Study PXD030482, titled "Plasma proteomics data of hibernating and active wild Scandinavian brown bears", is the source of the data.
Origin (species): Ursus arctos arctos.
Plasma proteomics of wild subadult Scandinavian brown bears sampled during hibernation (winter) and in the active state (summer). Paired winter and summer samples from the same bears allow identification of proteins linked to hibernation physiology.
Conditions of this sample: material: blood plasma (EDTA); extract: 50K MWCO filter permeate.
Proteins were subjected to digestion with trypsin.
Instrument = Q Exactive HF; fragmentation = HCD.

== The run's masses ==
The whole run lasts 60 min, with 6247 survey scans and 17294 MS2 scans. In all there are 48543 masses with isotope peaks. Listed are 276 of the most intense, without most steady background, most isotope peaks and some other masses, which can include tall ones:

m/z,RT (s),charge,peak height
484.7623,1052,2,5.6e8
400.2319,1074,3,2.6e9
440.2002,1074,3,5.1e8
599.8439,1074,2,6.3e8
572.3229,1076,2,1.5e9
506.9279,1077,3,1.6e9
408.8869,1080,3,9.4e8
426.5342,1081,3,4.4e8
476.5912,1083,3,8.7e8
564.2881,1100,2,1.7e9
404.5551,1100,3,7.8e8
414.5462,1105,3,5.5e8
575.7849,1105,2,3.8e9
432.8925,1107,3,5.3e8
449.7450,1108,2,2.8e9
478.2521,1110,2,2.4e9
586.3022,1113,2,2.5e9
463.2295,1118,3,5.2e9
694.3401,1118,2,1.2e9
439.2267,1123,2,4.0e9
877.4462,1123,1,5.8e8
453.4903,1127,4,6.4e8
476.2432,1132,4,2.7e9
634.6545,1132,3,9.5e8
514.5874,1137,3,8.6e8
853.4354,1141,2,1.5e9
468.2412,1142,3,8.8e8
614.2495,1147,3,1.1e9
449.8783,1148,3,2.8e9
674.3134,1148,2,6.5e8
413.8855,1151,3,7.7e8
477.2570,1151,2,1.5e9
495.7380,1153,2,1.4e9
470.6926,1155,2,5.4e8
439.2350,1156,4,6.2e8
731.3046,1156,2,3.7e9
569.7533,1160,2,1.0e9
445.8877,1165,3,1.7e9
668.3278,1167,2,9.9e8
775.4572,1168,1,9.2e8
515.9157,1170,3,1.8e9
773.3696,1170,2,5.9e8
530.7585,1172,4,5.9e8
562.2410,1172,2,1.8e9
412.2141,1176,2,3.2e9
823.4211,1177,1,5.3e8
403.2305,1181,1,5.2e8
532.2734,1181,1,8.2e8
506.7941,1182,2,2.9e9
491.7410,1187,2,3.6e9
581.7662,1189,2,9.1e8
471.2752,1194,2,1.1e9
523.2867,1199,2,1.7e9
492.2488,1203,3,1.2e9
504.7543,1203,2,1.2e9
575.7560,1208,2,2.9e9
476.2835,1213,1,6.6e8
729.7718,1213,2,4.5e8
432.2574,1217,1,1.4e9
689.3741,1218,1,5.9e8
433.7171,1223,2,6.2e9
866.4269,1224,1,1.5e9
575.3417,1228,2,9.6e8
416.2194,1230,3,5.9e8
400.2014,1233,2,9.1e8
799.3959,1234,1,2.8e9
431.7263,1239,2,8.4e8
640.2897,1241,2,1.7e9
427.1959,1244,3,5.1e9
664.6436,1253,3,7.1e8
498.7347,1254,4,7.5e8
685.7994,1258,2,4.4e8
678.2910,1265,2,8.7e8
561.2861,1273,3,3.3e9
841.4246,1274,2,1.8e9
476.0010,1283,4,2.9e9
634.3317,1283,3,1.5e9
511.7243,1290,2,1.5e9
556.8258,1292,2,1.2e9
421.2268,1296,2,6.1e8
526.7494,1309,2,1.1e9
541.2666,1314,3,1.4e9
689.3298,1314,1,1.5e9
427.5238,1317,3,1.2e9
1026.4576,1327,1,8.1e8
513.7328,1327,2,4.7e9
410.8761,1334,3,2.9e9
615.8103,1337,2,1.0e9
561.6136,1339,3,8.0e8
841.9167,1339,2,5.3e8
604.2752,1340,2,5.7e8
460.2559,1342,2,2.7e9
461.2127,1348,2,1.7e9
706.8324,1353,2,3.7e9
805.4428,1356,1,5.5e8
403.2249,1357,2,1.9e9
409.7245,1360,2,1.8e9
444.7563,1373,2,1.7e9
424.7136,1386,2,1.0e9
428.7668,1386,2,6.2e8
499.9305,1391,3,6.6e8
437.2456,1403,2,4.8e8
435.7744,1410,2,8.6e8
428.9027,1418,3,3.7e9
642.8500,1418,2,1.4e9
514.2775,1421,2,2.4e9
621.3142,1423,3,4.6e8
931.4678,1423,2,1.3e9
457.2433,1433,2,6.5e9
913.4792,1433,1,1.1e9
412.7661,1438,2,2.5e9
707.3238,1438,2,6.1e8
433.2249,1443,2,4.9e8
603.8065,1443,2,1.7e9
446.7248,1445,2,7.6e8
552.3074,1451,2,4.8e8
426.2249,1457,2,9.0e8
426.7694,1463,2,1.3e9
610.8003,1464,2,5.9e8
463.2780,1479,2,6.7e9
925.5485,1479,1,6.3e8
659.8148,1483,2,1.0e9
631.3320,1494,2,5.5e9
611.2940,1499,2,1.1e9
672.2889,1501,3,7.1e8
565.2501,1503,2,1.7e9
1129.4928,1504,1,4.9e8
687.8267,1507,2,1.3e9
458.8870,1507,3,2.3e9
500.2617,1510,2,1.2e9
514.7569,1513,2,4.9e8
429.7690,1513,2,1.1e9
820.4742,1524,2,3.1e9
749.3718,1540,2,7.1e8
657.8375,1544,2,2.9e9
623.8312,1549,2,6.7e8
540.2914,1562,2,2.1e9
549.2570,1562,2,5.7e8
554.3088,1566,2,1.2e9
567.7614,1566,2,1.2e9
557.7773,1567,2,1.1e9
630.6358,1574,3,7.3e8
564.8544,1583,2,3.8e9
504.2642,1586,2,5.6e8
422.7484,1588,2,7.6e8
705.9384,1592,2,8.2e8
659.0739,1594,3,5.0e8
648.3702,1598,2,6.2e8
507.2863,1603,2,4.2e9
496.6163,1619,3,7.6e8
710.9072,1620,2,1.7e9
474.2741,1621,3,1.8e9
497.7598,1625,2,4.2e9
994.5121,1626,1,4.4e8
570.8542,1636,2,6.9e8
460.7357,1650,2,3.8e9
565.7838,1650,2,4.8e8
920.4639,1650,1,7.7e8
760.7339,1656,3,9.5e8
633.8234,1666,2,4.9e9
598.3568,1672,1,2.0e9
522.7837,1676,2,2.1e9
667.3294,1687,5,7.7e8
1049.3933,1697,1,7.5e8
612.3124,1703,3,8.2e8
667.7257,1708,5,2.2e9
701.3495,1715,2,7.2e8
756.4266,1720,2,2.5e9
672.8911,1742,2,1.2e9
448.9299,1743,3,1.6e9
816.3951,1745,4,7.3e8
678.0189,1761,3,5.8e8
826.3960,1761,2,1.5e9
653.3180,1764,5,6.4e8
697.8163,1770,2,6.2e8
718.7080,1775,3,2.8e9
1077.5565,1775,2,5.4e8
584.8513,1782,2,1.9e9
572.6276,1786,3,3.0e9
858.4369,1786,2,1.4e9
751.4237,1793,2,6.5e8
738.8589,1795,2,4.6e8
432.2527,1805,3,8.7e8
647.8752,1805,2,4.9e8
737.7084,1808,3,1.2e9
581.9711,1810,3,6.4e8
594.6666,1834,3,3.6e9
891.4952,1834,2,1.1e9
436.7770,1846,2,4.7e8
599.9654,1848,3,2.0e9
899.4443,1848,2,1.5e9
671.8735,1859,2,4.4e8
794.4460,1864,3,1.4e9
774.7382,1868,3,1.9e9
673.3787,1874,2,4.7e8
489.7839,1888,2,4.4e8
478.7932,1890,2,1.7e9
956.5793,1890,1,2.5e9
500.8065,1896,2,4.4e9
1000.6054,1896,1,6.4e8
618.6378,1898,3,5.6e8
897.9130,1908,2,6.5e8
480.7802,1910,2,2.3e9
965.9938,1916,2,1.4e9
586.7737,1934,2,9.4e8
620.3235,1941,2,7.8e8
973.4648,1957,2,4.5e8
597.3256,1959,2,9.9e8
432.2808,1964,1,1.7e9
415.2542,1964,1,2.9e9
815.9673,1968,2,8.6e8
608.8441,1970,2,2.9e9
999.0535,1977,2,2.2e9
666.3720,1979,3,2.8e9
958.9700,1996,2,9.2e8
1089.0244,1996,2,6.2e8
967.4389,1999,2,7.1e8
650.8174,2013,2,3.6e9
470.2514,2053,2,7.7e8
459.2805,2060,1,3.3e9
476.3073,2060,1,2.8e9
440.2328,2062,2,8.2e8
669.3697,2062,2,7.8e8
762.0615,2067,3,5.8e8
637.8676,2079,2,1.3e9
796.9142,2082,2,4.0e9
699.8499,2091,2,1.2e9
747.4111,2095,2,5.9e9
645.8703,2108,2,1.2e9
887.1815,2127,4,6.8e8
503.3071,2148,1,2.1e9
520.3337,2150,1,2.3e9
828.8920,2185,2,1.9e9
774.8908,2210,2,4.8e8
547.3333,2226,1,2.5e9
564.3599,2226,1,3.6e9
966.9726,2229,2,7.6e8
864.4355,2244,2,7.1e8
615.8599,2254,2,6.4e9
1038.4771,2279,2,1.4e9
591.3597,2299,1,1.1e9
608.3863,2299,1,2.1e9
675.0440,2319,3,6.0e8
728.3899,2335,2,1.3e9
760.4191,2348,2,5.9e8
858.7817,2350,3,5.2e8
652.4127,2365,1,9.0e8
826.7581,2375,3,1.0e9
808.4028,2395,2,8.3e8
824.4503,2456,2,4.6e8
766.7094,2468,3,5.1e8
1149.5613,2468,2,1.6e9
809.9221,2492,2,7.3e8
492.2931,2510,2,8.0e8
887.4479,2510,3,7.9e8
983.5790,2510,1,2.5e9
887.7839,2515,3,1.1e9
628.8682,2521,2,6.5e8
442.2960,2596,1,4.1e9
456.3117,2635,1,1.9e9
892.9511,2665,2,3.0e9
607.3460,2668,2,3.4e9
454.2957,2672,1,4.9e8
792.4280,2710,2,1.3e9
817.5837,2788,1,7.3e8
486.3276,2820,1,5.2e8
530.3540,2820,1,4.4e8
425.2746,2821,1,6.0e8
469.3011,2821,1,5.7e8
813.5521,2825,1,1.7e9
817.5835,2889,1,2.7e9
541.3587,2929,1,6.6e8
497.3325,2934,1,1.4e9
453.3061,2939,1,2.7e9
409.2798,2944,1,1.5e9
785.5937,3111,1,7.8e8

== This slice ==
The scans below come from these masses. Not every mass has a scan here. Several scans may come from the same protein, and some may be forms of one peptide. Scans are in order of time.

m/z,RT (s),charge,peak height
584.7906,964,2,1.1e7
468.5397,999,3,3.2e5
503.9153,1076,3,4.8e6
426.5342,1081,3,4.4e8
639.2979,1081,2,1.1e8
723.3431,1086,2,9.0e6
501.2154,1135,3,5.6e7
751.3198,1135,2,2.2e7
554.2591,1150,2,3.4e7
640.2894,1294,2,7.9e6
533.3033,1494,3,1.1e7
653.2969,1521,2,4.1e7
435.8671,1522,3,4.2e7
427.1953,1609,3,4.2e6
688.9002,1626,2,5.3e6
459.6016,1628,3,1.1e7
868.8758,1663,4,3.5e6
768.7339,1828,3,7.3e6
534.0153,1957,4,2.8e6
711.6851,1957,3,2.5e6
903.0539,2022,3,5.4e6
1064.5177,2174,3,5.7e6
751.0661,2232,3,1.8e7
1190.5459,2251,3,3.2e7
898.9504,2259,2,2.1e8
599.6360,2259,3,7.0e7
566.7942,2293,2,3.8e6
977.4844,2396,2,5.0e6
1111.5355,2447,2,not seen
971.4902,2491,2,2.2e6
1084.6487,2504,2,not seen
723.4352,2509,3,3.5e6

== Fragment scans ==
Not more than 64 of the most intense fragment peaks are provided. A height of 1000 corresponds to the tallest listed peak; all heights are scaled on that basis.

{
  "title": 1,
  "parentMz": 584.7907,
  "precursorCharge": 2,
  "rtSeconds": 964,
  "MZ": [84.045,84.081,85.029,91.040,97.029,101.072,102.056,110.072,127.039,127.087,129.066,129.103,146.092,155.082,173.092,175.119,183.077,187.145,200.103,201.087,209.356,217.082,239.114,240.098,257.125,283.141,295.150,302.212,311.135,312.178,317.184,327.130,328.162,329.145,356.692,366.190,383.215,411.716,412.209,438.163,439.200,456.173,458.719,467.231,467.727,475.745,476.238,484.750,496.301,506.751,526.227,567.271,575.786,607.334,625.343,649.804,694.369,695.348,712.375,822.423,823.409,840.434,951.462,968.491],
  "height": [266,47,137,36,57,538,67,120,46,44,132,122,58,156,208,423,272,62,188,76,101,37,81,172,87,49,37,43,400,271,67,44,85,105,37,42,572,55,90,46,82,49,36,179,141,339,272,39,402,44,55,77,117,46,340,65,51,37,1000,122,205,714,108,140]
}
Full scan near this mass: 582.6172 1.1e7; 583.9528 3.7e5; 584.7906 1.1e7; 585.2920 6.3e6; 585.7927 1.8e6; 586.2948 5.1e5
Ion assignments:
imm. E-18 84.045
imm. Q 101.072
a1 102.056
imm. H 110.072
a2 173.092
y1 175.119
b2-18 183.077
int AQ 200.103
b2 201.087
int SE 217.082
int QQ 257.125
y2-17 295.150
b3-18 311.135
y2 312.178
int AQQ 328.162
b3 329.145
y6(2+) 356.692
y3-17 366.190
y3 383.215
y7-18(2+) 411.716
y7-17(2+) 412.209
y8-18(2+) 475.745
y8-17(2+) 476.238
y8(2+) 484.750
y4 496.301
b5-18 526.227
precursor-18(2+) 575.786
y5-18 607.334
y5 625.343
y6-18 694.369
y6-17 695.348
y6 712.375
y7-18 822.423
y7-17 823.409
y7 840.434
y8-17 951.462
y8 968.491
Putative peptide: EAQQSEIAHR
Estimated confidence: secure

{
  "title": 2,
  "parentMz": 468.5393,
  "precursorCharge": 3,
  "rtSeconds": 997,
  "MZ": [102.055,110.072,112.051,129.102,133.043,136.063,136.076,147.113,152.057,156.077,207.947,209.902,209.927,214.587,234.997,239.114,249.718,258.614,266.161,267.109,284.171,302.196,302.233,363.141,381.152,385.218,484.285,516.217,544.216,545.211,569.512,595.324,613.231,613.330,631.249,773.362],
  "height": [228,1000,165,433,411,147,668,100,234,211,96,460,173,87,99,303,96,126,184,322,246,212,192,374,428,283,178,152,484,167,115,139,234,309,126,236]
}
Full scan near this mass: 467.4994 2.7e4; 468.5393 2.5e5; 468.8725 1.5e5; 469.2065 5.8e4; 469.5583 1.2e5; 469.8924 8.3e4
Ion assignments:
imm. E 102.055
imm. H 110.072
y1-18 129.102
imm. C(cam) 133.043
imm. Y 136.076
y1 147.113
a2 239.114
y2-18 266.161
b2 267.109
y2 284.171
b3-18 363.141
b3 381.152
y3 385.218
y4 484.285
a4 516.217
b4 544.216
y5-18 595.324
b5-18 613.231
y5 613.330
b5 631.249
y6 773.362
Putative peptide: HENYSC[+57.0215]EVTHK
Estimated confidence: secure

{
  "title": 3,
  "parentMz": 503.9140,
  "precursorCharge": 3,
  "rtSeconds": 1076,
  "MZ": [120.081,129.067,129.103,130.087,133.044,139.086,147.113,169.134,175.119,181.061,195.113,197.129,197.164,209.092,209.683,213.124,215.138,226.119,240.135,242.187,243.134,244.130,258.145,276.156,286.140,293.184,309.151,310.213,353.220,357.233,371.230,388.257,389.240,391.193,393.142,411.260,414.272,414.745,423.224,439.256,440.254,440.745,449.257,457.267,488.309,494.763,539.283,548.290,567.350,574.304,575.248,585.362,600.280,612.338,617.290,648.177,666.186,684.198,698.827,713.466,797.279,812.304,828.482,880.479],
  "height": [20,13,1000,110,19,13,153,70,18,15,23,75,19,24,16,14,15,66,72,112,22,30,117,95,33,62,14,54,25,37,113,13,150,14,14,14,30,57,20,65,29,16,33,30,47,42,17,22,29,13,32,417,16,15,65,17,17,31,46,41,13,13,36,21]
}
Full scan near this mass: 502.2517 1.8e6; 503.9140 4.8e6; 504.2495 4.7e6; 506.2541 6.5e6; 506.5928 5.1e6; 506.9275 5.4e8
Ion assignments:
y1-18 129.103
y1-17 130.087
imm. C(cam) 133.044
y1 147.113
int PV-28 169.134
int PV 197.129
int LE-28 215.138
b2 242.187
int LE 243.134
int DK 244.130
y2-18 258.145
y2 276.156
y5(2+) 293.184
int PVL 310.213
b3-18 353.220
y6(2+) 357.233
b3 371.230
y3 389.240
y7(2+) 414.745
int PVLE 439.256
int DKPV 440.254
y4 488.309
y8(2+) 494.763
y5-18 567.350
y5 585.362
y11(2+) 698.827
b6 797.279
y7 828.482
Putative peptide: LKEC[+47.9847]C[+57.0215]DKPVLEK
Estimated confidence: probable

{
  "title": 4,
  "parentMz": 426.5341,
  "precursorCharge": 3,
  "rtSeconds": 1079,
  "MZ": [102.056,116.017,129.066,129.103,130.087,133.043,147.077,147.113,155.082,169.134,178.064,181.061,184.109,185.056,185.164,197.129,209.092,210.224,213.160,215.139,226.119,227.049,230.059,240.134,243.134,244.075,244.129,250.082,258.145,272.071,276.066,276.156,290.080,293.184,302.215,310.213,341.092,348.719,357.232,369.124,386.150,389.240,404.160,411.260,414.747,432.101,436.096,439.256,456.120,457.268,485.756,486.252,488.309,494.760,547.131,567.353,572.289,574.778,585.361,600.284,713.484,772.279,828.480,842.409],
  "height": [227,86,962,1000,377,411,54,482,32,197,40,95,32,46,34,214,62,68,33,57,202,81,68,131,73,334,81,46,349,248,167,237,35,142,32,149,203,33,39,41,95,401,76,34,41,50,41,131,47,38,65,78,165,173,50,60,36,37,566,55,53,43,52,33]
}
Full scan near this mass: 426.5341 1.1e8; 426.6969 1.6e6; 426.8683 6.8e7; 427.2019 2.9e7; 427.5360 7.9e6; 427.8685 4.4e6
Relative to scan 3, the neutral mass is about 232.14 Da lighter. Shared peaks include that scan's y3, y4, y5, y5(2+), y6(2+), y7, y7(2+) and y8(2+).
Ion assignments:
a1 102.056
y1-18 129.103
y1-17 130.087
imm. C(cam) 133.043
y1 147.113
int PV-28 169.134
int VL-28 185.164
int PV 197.129
int VL 213.160
int LE-28 215.139
int LE 243.134
int DK 244.129
y2-18 258.145
b2-18 272.071
int C[+57.0215]D 276.066
y2 276.156
b2 290.080
y5(2+) 293.184
int PVL 310.213
y6-17(2+) 348.719
y6(2+) 357.232
y3 389.240
int C[+57.0215]DK 404.160
y7(2+) 414.747
b3-18 432.101
int C[+57.0215]C[+57.0215]D 436.096
int PVLE 439.256
y8-18(2+) 485.756
y8-17(2+) 486.252
y4 488.309
y8(2+) 494.760
b4-18 547.131
y5-18 567.353
y9(2+) 574.778
y5 585.361
b6-18 772.279
y7 828.480
Putative peptide: EC[+57.0215]C[+57.0215]DKPVLEK
Estimated confidence: secure

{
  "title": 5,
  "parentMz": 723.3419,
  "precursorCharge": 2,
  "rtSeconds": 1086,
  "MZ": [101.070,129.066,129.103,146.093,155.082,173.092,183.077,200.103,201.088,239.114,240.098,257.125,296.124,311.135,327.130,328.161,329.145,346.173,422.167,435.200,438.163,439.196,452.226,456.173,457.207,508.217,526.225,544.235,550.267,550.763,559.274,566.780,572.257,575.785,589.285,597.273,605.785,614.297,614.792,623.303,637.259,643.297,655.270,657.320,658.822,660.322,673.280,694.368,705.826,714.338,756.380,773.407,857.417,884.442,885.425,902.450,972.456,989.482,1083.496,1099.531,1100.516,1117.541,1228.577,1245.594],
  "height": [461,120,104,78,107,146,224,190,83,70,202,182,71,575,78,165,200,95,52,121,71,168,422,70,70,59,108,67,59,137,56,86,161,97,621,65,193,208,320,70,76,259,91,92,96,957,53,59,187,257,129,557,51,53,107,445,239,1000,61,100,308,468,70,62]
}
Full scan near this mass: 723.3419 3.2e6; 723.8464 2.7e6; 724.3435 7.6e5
Against scan 1, the neutral mass is about 277.10 Da heavier. The peaks in common include scan 1's b2 and b3. Shifted by that mass: that scan's y1 to 452.226 (y3 here), y2 to 589.285 (y4 here), y3 to 660.322 (y5 here), y4 to 773.407 (y6 here), y5 to 902.450 (y7 here).
Ion assignments:
imm. Q 101.070
a2 173.092
b2-18 183.077
int AQ 200.103
b2 201.088
int QQ 257.125
y2 296.124
b3-18 311.135
int AQQ 328.161
b3 329.145
y3-17 435.200
b4-18 439.196
y3 452.226
b4 457.207
b5-18 526.225
b5 544.235
y9-18(2+) 550.267
y9-17(2+) 550.763
y9(2+) 559.274
b10-18(2+) 566.780
y4-17 572.257
b10(2+) 575.785
y4 589.285
y10-18(2+) 614.297
y10-17(2+) 614.792
y10(2+) 623.303
y5-17 643.297
b6-18 655.270
b11(2+) 657.320
y11(2+) 658.822
y5 660.322
b6 673.280
precursor-18(2+) 714.338
y6-17 756.380
y6 773.407
y7-18 884.442
y7-17 885.425
y7 902.450
y8-17 972.456
y8 989.482
y9-18 1099.531
y9-17 1100.516
y9 1117.541
y10-17 1228.577
y10 1245.594
Putative peptide: EAQQSEIAHRYN
Estimated confidence: secure

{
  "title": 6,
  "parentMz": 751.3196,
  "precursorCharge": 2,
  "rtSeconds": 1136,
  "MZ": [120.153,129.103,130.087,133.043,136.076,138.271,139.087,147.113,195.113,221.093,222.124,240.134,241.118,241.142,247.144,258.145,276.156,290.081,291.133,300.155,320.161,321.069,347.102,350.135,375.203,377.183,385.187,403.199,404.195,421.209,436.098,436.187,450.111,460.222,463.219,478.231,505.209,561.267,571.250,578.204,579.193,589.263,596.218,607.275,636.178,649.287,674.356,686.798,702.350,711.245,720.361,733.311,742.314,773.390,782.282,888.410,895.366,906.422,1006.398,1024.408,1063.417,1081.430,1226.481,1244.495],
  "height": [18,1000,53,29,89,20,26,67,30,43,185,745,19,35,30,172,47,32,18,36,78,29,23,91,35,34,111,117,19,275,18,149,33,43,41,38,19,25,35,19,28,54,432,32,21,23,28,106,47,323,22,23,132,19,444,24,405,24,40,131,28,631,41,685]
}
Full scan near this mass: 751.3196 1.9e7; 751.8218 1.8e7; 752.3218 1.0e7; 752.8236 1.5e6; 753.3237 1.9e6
Ion assignments:
y1-18 129.103
y1-17 130.087
imm. C(cam) 133.043
imm. Y 136.076
y1 147.113
int YG 221.093
b2-18 240.134
b2-17 241.118
b2 258.145
y2 276.156
int C[+57.0215]E 290.081
int GEL 300.155
int C[+57.0215]C[+57.0215] 321.069
int ADC[+57.0215] 347.102
int YGE 350.135
b3-18 403.199
b3 421.209
int DC[+57.0215]C[+57.0215] 436.098
y3 436.187
int C[+57.0215]C[+57.0215]E 450.111
b4-18 460.222
int YGEL 463.219
b4 478.231
y4-18 578.204
y4-17 579.193
b5-18 589.263
y4 596.218
b5 607.275
y11(2+) 686.798
b6-18 702.350
y5 711.245
b6 720.361
precursor-18(2+) 742.314
b7-18 773.390
y6 782.282
b8-18 888.410
y7 895.366
b8 906.422
y8-18 1006.398
y8 1024.408
y9-18 1063.417
y9 1081.430
b10 1226.481
y10 1244.495
Putative peptide: EKYGELADC[+57.0215]C[+57.0215]EK
Estimated confidence: secure

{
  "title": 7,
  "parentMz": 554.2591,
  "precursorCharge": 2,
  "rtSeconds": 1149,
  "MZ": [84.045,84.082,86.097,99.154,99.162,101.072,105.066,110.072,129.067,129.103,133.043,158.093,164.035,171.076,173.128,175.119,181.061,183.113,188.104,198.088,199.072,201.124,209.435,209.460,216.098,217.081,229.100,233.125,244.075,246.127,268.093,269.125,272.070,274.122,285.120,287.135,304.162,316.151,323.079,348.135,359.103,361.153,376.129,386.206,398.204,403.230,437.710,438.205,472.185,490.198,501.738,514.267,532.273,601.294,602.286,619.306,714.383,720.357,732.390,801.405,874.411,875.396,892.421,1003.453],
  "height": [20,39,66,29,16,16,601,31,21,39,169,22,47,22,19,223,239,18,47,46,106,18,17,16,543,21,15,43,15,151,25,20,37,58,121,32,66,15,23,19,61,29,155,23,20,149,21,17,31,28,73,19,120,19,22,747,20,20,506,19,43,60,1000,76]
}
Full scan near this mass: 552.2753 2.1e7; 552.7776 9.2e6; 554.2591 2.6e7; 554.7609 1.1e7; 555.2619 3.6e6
Ion assignments:
imm. E-18 84.045
imm. L/I 86.097
imm. Q 101.072
imm. C(cam) 133.043
y1-17 158.093
int LS-28 173.128
y1 175.119
int LS-18 183.113
a2 188.104
b2-18 198.088
b2-17 199.072
int LS 201.124
b2 216.098
int SE 217.081
int C[+57.0215]L-28 246.127
int C[+57.0215]L 274.122
y2-17 287.135
y2 304.162
int SEV 316.151
a3 348.135
b3-17 359.103
int C[+57.0215]LS 361.153
b3 376.129
y3-17 386.206
y3 403.230
y7-18(2+) 437.710
y7-17(2+) 438.205
b4-17 472.185
int C[+57.0215]LSE 490.198
y8-18(2+) 501.738
y4-18 514.267
y4 532.273
y5-18 601.294
y5 619.306
y6-18 714.383
y6 732.390
y7-18 874.411
y7-17 875.396
y7 892.421
y8-17 1003.453
Putative peptide: SQC[+57.0215]LSEVER
Estimated confidence: secure

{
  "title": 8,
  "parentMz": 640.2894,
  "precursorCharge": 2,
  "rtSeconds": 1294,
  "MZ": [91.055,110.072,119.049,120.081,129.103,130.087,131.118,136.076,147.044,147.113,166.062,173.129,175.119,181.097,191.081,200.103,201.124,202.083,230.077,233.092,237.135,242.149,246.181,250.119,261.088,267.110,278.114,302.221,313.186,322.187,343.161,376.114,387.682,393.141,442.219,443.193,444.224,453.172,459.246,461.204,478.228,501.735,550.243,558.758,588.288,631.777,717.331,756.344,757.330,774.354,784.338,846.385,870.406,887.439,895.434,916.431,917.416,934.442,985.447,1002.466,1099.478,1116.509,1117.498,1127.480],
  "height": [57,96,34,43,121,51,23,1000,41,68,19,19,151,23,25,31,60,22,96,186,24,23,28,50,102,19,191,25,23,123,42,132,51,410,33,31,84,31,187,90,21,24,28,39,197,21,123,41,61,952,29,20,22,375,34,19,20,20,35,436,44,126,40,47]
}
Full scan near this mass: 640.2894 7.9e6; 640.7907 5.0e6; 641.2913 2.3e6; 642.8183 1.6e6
Ion assignments:
imm. H 110.072
imm. F 120.081
imm. Y 136.076
y1 175.119
int ND-28 202.083
int ND 230.077
a2 250.119
b2-17 261.088
int EH 267.110
b2 278.114
y2 322.187
int NDL 343.161
b3-17 376.114
y6(2+) 387.682
b3 393.141
y3-17 442.219
y7(2+) 444.224
int GEEH 453.172
y3 459.246
y8(2+) 501.735
y9-17(2+) 550.243
y9(2+) 558.758
y4 588.288
precursor-17(2+) 631.777
y5 717.331
y6-18 756.344
y6-17 757.330
y6 774.354
y7-17 870.406
y7 887.439
y8-17 985.447
y8 1002.466
y9-17 1099.478
y9 1116.509
Putative peptide: YNDLGEEHFR
Estimated confidence: secure

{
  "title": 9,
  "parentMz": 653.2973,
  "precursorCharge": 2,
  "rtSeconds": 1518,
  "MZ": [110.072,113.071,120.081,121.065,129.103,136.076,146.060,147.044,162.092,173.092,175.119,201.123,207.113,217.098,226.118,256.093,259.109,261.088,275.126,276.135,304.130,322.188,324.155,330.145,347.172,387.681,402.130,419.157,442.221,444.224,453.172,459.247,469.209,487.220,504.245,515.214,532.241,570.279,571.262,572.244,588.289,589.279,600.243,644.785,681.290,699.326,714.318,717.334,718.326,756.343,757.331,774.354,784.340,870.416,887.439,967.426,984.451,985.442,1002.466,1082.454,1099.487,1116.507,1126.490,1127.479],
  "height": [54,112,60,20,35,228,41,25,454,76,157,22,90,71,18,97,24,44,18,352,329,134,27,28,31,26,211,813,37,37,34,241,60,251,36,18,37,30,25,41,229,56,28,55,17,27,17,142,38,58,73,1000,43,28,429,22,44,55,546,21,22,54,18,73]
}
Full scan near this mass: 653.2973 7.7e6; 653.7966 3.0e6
Against scan 8, this peptide measures about 26.02 Da heavier. Recurring here: that scan's y4, y5, y6, y6(2+), y7, y7(2+), y8 and y9. Moved by the same mass: that scan's b2 to 304.130, b3 to 419.157.
Ion assignments:
imm. H 110.072
imm. F 120.081
imm. Y 136.076
a1 162.092
y1 175.119
a2 276.135
b2 304.130
y2 322.188
y6(2+) 387.681
b3-17 402.130
b3 419.157
y3-17 442.221
y7(2+) 444.224
int GEEH 453.172
y3 459.247
a4 504.245
b4-17 515.214
b4 532.241
y4-18 570.279
y4 588.289
precursor-17(2+) 644.785
y5-18 699.326
y5 717.334
y6-18 756.343
y6-17 757.331
y6 774.354
y7-17 870.416
y7 887.439
y8-18 984.451
y8-17 985.442
y8 1002.466
y9-17 1099.487
y9 1116.507
Putative peptide: [+26.0157]-YNDLGEEHFR
Estimated confidence: probable

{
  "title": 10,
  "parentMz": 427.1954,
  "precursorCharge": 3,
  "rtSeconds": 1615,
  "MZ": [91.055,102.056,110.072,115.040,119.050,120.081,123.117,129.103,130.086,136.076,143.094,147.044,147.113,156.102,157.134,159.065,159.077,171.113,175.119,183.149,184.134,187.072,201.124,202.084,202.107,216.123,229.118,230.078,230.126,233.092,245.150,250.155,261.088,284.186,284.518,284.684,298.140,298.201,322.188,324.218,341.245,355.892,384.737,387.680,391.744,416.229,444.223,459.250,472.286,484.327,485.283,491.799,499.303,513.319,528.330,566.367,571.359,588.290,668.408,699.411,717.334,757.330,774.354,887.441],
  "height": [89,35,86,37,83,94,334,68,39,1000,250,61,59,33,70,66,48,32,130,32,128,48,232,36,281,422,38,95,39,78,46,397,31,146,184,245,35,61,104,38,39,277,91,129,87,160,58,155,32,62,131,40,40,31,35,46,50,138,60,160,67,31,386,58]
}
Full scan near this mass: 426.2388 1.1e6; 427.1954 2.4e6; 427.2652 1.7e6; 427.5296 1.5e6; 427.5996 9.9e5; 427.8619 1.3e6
The same neutral mass as scan 8, at another charge, but 5 min later. The peaks in common include scan 8's y2, y3, y4, y5, y6, y6(2+), y7 and y7(2+).
Ion assignments:
imm. E 102.056
imm. H 110.072
imm. F 120.081
imm. Y 136.076
y1 175.119
y3(2+) 230.126
b2-17 261.088
y2 322.188
y6(2+) 387.680
y7(2+) 444.223
y3 459.250
y4 588.290
y5 717.334
y6-17 757.330
y6 774.354
y7 887.441
Putative peptide: YNDLGEEHFR
Estimated confidence: secure

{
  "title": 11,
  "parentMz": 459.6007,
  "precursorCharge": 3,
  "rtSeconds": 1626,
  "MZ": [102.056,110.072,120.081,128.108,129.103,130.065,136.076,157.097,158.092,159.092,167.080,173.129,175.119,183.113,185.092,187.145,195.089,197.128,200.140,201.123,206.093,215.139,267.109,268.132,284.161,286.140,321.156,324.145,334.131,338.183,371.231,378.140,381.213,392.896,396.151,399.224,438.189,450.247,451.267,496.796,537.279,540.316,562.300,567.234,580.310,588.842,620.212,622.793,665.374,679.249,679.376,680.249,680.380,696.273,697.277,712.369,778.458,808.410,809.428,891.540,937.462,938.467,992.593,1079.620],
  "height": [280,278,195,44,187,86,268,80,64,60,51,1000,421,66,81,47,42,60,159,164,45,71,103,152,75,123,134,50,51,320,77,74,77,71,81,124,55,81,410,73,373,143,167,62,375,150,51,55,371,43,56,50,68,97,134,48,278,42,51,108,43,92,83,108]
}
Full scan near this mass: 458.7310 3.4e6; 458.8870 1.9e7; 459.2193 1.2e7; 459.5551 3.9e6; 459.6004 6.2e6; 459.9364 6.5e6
Ion assignments:
imm. F 120.081
int PS-28 157.097
y1-17 158.092
int PS-18 167.080
a2 173.129
y1 175.119
b2-18 183.113
int PS 185.092
int TL-28 187.145
int TL-18 197.128
b2 201.123
int TL 215.139
int PST-18 268.132
int PST 286.140
y10(3+) 392.896
int LPST 399.224
y3 450.247
y8(2+) 496.796
y4 537.279
y9(2+) 540.316
y10(2+) 588.842
y5 665.374
y6 778.458
y7 891.540
y8 992.593
y9 1079.620
Putative peptide: SLPSTLIKSFQR
Estimated confidence: secure
Probable co-eluting peptide: NWHEEVELYR (3+, m/z 458.89): y2 338.183, b3 438.189, y3 451.267, b4 567.234, y4 580.310, y5 679.376, b5 696.273, y7 937.462

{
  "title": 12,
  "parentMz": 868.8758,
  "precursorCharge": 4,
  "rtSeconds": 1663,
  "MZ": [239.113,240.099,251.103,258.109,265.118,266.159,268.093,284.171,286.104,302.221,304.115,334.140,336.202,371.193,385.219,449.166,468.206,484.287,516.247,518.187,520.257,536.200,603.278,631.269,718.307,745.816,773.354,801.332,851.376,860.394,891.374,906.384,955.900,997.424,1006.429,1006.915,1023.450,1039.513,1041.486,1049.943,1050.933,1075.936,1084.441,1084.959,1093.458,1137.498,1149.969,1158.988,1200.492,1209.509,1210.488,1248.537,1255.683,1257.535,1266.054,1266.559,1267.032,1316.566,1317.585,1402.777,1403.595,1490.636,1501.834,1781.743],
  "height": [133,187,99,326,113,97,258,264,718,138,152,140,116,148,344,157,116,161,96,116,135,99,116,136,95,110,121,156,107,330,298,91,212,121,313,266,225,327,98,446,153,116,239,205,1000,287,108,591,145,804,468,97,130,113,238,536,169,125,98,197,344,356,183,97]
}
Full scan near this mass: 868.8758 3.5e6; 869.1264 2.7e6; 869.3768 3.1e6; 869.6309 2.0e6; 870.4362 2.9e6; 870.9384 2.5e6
Compared with scan 2, this peptide measures about 2068.88 Da heavier. The peaks in common include that scan's y2, y3, y4 and y6.
Ion assignments:
int TH 239.113
int YS 251.103
int TY 265.118
y2-18 266.159
y2 284.171
b3-18 286.104
b3 304.115
y3 385.219
b4-18 449.166
y4 484.287
b5-18 536.200
y12(2+) 745.816
y6 773.354
y13-17(2+) 801.332
y7 860.394
y14(2+) 891.374
y15(2+) 955.900
y16-18(2+) 997.424
y16(2+) 1006.429
y8 1023.450
y17(2+) 1049.943
y18-18(2+) 1084.441
y18-17(2+) 1084.959
y18(2+) 1093.458
y9 1137.498
y19-18(2+) 1149.969
y19(2+) 1158.988
y20-18(2+) 1200.492
y20(2+) 1209.509
y10-18 1248.537
y21-17(2+) 1257.535
y21(2+) 1266.054
y10 1266.559
y22(2+) 1316.566
y11 1403.595
y12 1490.636
y14 1781.743
Putative peptide: DSTYSLSSTLTMSSTEYQSHENYSC[+57.0215]EVTHK
Estimated confidence: secure

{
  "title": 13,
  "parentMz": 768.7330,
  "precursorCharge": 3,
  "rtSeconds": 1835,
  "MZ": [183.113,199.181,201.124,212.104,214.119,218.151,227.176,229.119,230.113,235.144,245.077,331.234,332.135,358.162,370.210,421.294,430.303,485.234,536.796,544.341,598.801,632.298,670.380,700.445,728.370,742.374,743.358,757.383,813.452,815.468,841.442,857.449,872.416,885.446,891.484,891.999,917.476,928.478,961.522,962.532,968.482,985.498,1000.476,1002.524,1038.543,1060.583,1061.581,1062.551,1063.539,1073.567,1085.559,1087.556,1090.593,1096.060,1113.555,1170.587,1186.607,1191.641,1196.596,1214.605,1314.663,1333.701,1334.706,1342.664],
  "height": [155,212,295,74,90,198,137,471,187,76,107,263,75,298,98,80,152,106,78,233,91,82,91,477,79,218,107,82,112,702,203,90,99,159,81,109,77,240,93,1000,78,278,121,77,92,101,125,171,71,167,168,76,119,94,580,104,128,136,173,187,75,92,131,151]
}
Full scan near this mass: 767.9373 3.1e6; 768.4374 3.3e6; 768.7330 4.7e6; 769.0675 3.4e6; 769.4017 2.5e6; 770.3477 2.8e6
Ion assignments:
y10 1062.551
y12-18 1186.607
Putative peptide: VKGSQDVSQVAAAGEEVVESSVK selected as M+1
Estimated confidence: uncertain
Alternative assignments: PPMPIYEHLGFGPHSQGKRR [outside chance]
More than one peptide fits the precursor and some of the fragments.

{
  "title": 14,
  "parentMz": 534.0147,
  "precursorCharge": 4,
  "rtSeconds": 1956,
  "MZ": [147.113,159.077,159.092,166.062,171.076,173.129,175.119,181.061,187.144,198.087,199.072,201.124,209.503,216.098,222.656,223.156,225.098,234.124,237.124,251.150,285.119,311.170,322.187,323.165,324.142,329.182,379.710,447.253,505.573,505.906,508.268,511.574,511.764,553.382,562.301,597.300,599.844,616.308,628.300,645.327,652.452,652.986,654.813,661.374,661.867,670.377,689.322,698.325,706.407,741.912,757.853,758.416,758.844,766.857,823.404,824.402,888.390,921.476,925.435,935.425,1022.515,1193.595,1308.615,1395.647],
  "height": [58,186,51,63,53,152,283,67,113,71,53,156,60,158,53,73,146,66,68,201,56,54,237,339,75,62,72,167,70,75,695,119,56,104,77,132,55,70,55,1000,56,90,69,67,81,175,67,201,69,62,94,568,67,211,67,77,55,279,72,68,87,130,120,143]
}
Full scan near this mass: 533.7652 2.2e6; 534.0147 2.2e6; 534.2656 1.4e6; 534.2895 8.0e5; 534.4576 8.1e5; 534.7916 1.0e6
Ion assignments:
b2 159.077
imm. W 159.092
int SL-28 173.129
y1 175.119
int SQ-18 198.087
int SL 201.124
int SQ 216.098
int LH-28 223.156
int HS 225.098
int LH 251.150
int QSL-18 311.170
y2 322.187
y4(2+) 323.165
int QSL 329.182
y5(2+) 379.710
y3 508.268
y12(3+) 511.574
y7(2+) 511.764
y9(2+) 597.300
y4-17 628.300
y4 645.327
y10(2+) 654.813
y11-18(2+) 689.322
y11(2+) 698.325
y12-18(2+) 757.853
y5 758.416
y12(2+) 766.857
y13(2+) 823.404
y6 921.476
y7 1022.515
y9 1193.595
y10 1308.615
y11 1395.647
Putative peptide: ASQSLLHSN[+0.9840]GNTYLHWFR selected as M+1
Estimated confidence: probable

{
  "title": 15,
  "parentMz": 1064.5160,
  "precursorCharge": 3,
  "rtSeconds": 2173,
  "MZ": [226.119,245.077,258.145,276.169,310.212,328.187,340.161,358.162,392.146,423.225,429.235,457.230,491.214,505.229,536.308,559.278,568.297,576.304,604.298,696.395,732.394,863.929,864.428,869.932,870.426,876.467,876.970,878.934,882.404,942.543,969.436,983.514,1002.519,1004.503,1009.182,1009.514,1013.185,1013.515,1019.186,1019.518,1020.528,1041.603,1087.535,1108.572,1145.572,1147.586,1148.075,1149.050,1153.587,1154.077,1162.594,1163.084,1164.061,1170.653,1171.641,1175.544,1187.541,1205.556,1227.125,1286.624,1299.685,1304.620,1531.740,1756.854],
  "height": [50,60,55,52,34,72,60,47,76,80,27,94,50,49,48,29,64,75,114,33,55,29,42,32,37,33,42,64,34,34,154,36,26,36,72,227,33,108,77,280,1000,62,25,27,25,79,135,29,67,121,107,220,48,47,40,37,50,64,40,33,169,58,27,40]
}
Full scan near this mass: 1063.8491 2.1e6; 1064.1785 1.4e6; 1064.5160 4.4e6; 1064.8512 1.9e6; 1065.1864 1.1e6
Ion assignments:
b2 245.077
b3 358.162
y14(2+) 870.426
b13-18 1286.624
b13 1304.620
Putative peptide: DELPGDLPPLAADFVEDKEVC[+57.0215]KNYQEAK selected as M+1
Estimated confidence: uncertain

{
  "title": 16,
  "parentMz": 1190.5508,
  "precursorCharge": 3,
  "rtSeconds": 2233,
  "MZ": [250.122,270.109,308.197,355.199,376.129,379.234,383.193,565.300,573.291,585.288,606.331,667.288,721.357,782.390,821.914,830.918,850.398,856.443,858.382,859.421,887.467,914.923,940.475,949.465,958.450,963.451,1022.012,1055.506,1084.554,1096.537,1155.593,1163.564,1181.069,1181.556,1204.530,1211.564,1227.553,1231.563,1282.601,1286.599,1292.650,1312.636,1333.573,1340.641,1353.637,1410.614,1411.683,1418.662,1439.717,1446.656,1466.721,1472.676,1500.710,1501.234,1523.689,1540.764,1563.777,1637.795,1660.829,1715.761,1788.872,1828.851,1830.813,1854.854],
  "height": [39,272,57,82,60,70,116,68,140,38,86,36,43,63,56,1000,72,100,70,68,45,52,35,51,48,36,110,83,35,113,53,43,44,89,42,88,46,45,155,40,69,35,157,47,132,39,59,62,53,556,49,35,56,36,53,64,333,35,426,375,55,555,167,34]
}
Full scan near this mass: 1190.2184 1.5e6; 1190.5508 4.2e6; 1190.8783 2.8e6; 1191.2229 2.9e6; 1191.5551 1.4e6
Ion assignments:
int PGD 270.109
int LPP 308.197
b3 376.129
int PPLA 379.234
int LPGD 383.193
b11(2+) 667.288
b15(2+) 858.382
b16(2+) 914.923
b17(2+) 963.451
b10 1204.530
b11 1333.573
a12 1418.662
b12 1446.656
b15 1715.761
b16 1828.851
Putative peptide: SQC[+57.0215]LSEVERDELPGDLPPLAADFVEDKEVC[+57.0215]K with an aluminium ion in place of three protons (+23.958 Da) (unlocalised)
Estimated confidence: uncertain

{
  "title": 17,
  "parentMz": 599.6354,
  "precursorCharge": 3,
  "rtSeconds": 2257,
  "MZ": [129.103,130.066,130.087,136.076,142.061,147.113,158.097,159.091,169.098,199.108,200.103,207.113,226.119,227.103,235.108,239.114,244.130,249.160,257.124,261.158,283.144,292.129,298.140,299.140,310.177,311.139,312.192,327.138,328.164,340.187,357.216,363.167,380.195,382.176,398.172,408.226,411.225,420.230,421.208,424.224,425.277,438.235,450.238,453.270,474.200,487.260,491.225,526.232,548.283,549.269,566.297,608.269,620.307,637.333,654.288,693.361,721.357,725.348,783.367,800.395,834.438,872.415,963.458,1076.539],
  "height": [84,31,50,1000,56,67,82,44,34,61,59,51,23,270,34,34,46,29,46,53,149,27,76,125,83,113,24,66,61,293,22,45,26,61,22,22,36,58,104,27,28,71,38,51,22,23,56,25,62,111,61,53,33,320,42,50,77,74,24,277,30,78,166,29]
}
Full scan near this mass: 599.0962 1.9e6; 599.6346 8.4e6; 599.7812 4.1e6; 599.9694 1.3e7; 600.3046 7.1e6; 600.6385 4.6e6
Ion assignments:
y1-18 129.103
y1-17 130.087
imm. Y 136.076
y1 147.113
int AP 169.098
int PE-28 199.108
int AQ 200.103
int YA-28 207.113
int PE 227.103
int YA 235.108
int QQ 257.124
a2 283.144
int QY 292.129
int APE 298.140
y2 310.177
b2 311.139
int AQQ 328.164
int PEL 340.187
int YAQ 363.167
b3 382.176
int YYA 398.172
int APEL 411.225
y3-17 421.208
y3 438.235
int PELL 453.270
int YAQQ 491.225
int YYAQ 526.232
y4-18 548.283
y4-17 549.269
y4 566.297
b5 608.269
y5-17 620.307
y5 637.333
a6 693.361
b6 721.357
y6-17 783.367
y6 800.395
b7 834.438
y7 963.458
y8 1076.539
Putative peptide: FYAPELLYYAQQYK
Estimated confidence: secure

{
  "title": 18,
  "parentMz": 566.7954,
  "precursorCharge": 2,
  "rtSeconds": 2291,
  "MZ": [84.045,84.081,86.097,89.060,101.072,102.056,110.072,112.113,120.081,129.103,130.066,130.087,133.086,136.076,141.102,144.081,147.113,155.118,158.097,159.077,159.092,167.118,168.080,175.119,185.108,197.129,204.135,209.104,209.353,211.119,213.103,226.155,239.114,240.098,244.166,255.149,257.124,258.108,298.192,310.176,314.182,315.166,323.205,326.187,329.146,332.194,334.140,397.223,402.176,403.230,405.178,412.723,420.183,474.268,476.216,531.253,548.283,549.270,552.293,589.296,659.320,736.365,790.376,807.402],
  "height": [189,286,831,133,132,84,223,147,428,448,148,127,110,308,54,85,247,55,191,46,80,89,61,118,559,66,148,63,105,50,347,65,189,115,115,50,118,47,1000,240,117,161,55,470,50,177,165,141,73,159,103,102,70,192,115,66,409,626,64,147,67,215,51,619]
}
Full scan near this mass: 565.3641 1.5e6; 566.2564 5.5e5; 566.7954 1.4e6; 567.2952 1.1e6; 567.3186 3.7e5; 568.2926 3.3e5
Ion assignments:
imm. Q-17 84.045
imm. K-17 84.081
imm. L/I 86.097
imm. Q 101.072
a1 112.113
imm. F 120.081
y1-18 129.103
y1-17 130.087
y1 147.113
imm. W 159.092
y2 204.135
int AQG 257.124
int DAA 258.108
a2 298.192
y3-18 314.182
y3-17 315.166
b2 326.187
y3 332.194
int AFD 334.140
b3 397.223
y4 403.230
int AFDA 405.178
y5 474.268
y6 589.296
b5 659.320
y7 736.365
y8-17 790.376
y8 807.402
Putative peptide: [+26.0157]-LWAFDAAQGK
Estimated confidence: probable

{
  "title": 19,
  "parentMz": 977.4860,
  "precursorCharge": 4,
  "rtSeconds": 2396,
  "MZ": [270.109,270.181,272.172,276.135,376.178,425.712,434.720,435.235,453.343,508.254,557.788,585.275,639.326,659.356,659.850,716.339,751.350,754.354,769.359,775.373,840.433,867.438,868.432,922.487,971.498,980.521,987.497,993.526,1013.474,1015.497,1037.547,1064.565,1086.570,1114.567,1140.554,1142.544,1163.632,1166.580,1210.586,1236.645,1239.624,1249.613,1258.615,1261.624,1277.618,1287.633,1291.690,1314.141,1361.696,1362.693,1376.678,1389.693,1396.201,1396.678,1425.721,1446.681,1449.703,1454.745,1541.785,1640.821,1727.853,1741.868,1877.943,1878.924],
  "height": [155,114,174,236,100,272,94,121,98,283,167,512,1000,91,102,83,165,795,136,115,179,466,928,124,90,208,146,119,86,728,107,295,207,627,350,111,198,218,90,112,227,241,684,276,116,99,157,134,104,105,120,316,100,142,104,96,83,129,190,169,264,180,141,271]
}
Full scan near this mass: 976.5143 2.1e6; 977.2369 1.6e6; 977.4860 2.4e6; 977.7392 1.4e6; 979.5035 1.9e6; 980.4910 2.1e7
Ion assignments:
y2 272.172
int FQ 276.135
b7-18(2+) 376.178
b8-18(2+) 425.712
b8(2+) 434.720
y3 435.235
b9(2+) 508.254
b10(2+) 557.788
b5 585.275
y5 639.326
b7-18 751.350
y6 754.354
b7 769.359
a8 840.433
y7 867.438
b8 868.432
y8 980.521
y18-18(2+) 987.497
b9 1015.497
a10 1086.570
b10 1114.567
y9 1140.554
y21(2+) 1166.580
y10 1239.624
y23-18(2+) 1249.613
y23(2+) 1258.615
b11 1261.624
y24-17(2+) 1314.141
a12 1361.696
a12+i 1362.693
b12 1389.693
y12 1425.721
y15 1640.821
y16 1741.868
y17 1878.924
Putative peptide: RNDAQPSVFVFQPSPDQLHTGSASVVC[+57.0215]LLN[+0.9840]GFYPR selected as M+2
Estimated confidence: probable

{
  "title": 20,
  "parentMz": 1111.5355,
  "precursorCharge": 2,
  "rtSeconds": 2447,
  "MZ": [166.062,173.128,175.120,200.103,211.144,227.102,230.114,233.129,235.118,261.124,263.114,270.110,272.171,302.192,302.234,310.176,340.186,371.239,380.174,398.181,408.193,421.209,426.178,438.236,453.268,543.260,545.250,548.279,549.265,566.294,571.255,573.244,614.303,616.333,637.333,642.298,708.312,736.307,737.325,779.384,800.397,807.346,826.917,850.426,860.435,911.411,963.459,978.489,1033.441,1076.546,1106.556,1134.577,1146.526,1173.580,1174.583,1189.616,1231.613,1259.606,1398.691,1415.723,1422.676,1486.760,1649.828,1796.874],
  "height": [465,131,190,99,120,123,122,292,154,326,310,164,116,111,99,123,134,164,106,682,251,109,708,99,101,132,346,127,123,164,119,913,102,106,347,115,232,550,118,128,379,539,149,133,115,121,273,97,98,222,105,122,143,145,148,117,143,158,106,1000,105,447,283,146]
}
Against scan 17, the neutral mass is about 425.17 Da heavier. Shared peaks include scan 17's y2, y3, y4, y5, y6, y7 and y8. Shifted by that mass: scan 17's b2 to 736.307 (b5 here), b3 to 807.346 (b6 here), b5 to 1033.441 (b8 here), b6 to 1146.526 (b9 here), b7 to 1259.606 (b10 here).
Ion assignments:
b1 166.062
int AQ 200.103
int PE 227.102
int PY-28 233.129
a2 235.118
int PY 261.124
b2 263.114
y2 310.176
int PEL 340.186
a3 398.181
int PYF 408.193
y3-17 421.209
b3 426.178
y3 438.236
int PELL 453.268
a4 545.250
y4-17 549.265
y4 566.294
int PYFY 571.255
b4 573.244
int PELLY 616.333
y5 637.333
a5 708.312
b5 736.307
y6 800.397
b6 807.346
y7 963.459
b8 1033.441
y8 1076.546
b9 1146.526
y9 1189.616
a10 1231.613
b10 1259.606
y11-17 1398.691
y11 1415.723
b11 1422.676
y12 1486.760
y13 1649.828
y14 1796.874
Putative peptide: [+27.9949]-HPYFYAPELLYYAQQYK
Estimated confidence: probable

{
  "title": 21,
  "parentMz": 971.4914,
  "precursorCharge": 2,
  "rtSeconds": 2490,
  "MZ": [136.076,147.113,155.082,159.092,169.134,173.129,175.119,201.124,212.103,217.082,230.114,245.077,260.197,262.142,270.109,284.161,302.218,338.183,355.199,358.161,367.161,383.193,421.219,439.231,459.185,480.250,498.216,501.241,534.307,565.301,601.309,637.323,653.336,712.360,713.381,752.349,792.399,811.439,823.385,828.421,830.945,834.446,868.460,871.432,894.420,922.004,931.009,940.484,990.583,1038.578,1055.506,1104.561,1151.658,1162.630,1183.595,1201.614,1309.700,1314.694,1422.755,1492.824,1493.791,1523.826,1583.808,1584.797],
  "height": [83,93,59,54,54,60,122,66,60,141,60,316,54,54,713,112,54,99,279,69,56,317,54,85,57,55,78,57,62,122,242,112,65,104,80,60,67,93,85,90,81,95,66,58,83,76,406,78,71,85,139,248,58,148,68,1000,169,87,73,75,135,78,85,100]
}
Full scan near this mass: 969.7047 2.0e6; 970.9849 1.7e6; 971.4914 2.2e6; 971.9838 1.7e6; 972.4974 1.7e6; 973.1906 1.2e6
Ion assignments:
y1 147.113
a2 217.082
b2 245.077
y2 262.142
int PGD 270.109
b3 358.161
int LPGD 383.193
int PPLAAD 565.301
y11(2+) 601.309
y5 637.323
y6 752.349
y15(2+) 792.399
y7 823.385
y8 894.420
y10 1104.561
y11-18 1183.595
y11 1201.614
y12 1314.694
y15 1583.808
Putative peptide: DELPGDLPPLAADFVEDK selected as M+1
Estimated confidence: probable

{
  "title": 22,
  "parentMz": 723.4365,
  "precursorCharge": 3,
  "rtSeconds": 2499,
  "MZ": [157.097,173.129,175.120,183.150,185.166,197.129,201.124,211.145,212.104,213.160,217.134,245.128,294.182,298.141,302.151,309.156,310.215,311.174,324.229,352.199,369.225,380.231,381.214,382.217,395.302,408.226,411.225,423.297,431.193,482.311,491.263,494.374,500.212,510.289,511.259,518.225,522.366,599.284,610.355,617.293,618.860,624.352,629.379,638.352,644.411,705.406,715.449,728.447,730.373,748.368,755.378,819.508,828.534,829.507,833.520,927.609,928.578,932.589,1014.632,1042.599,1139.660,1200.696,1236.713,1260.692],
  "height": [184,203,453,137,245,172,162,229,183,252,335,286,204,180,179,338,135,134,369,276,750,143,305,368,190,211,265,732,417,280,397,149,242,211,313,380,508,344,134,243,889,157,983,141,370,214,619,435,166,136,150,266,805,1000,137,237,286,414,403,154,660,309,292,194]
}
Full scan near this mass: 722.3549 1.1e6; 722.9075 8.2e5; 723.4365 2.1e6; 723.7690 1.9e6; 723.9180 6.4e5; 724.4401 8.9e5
Ion assignments:
int VT-28 173.129
y1 175.120
int PI-28 183.150
int LV-28 185.166
b2 197.129
int VT 201.124
int PI 211.145
int PN 212.104
int LV 213.160
int PAE 298.141
int PPN 309.156
b3 310.215
int PNV 311.174
int PIL 324.229
y3-17 352.199
y3 369.225
a4 395.302
int PPNV 408.226
int PAEL 411.225
b4 423.297
y4 482.311
a5 494.374
b5 522.366
y11(2+) 618.860
y5 629.379
y6 728.447
b9 932.589
y9 1042.599
y10 1139.660
y11 1236.713
Putative peptide: VPILVPAELPPNVTVFIPPR
Estimated confidence: secure

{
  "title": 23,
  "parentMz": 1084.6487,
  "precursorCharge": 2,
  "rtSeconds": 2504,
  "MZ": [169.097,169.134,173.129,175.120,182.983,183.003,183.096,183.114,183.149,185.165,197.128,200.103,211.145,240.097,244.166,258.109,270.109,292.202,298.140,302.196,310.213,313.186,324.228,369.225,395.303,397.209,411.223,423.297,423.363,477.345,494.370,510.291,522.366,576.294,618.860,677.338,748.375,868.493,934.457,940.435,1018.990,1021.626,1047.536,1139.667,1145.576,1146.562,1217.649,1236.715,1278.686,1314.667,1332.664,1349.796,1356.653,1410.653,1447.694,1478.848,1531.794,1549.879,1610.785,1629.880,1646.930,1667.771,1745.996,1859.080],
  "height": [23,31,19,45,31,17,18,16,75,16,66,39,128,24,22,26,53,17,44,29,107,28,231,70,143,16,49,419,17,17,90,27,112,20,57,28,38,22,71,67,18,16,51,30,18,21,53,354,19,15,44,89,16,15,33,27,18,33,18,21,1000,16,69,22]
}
Same neutral mass as scan 22, at another charge and at about the same time. The peaks in common include that scan's b3, b4, b5, y1, y3, y10, y11 and y11(2+).
Ion assignments:
int PA 169.097
a2 169.134
y1 175.120
int PI-28 183.149
b2 197.128
int PI 211.145
b3-18 292.202
int PAE 298.140
b3 310.213
int PIL 324.228
y3 369.225
a4 395.303
int VPAE 397.209
int PAEL 411.223
b4 423.297
a5 494.370
b5 522.366
y11(2+) 618.860
y10 1139.667
y11 1236.715
y12 1349.796
y13 1478.848
y14 1549.879
y15 1646.930
y16 1745.996
y17 1859.080
Putative peptide: VPILVPAELPPNVTVFIPPR
Estimated confidence: secure

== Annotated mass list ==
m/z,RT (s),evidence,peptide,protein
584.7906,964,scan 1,EAQQSEIAHR,ALB
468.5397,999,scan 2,HENYSC[+57.0215]EVTHK,Ig-like domain-containing protein (A0A452TS12)
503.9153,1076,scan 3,LKEC[+47.9847]C[+57.0215]DKPVLEK,ALB
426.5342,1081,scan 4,EC[+57.0215]C[+57.0215]DKPVLEK,ALB
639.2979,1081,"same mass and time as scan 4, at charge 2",EC[+57.0215]C[+57.0215]DKPVLEK,ALB
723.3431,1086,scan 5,EAQQSEIAHRYN,ALB
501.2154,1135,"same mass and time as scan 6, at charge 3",EKYGELADC[+57.0215]C[+57.0215]EK,ALB
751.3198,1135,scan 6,EKYGELADC[+57.0215]C[+57.0215]EK,ALB
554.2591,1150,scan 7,SQC[+57.0215]LSEVER,ALB
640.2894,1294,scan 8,YNDLGEEHFR,ALB
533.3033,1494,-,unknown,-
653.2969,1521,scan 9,[+26.0157]-YNDLGEEHFR,ALB
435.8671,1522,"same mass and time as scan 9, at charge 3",[+26.0157]-YNDLGEEHFR,ALB
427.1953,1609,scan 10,YNDLGEEHFR,ALB
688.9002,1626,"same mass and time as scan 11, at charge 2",SLPSTLIKSFQR,Ig-like domain-containing protein (A0A452TS12)
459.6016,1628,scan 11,SLPSTLIKSFQR,Ig-like domain-containing protein (A0A452TS12)
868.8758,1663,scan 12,DSTYSLSSTLTMSSTEYQSHENYSC[+57.0215]EVTHK,Ig-like domain-containing protein (A0A452TS12)
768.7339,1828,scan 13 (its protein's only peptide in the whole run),VKGSQDVSQVAAAGEEVVESSVK selected as M+1 (uncertain),"PIGR, if the peptide is right (rests on one peptide)"
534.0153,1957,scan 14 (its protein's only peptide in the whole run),ASQSLLHSN[+0.9840]GNTYLHWFR selected as M+1,Ig-like domain-containing protein (A0A452TS39) (rests on one peptide)
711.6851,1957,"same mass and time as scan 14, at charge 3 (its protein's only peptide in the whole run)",ASQSLLHSN[+0.9840]GNTYLHWFR selected as M+1,Ig-like domain-containing protein (A0A452TS39) (rests on one peptide)
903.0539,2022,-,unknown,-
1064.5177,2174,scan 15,DELPGDLPPLAADFVEDKEVC[+57.0215]KNYQEAK selected as M+1 (only a guess),"ALB, if the peptide is right"
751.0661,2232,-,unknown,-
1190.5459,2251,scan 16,"SQC[+57.0215]LSEVERDELPGDLPPLAADFVEDKEVC[+57.0215]K, carrying an aluminium ion in place of three protons (+23.958 Da) at an undetermined site (only a guess)","ALB, if the peptide is right"
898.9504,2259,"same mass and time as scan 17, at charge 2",FYAPELLYYAQQYK,ALB
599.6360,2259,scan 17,FYAPELLYYAQQYK,ALB
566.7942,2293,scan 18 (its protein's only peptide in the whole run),[+26.0157]-LWAFDAAQGK,Protein AMBP (A0A384DH26) (rests on one peptide)
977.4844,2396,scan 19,RNDAQPSVFVFQPSPDQLHTGSASVVC[+57.0215]LLN[+0.9840]GFYPR selected as M+2,Ig-like domain-containing protein (A0A452TS12)
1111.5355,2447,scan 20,[+27.9949]-HPYFYAPELLYYAQQYK,ALB
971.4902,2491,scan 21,DELPGDLPPLAADFVEDK selected as M+1,ALB
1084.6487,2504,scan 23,VPILVPAELPPNVTVFIPPR,IGHM
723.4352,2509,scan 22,VPILVPAELPPNVTVFIPPR,IGHM

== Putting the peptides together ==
- Scans 1, 3, 4, 5, 6, 7, 8, 9, 10, 17, 20 and 21: 10 peptides of Albumin (ALB, A0A384C9B0, Ursus maritimus). These scans cover residues 25-44, 106-117, 170-186 and 299-337 of its 608 residues. Scans 15 and 16 may belong here too.
- Scans 2, 11, 12 and 19: 4 peptides of Ig-like domain-containing protein (A0A452TS12, Ursus maritimus). These scans cover residues 118-152 and 180-221 of its 228 residues.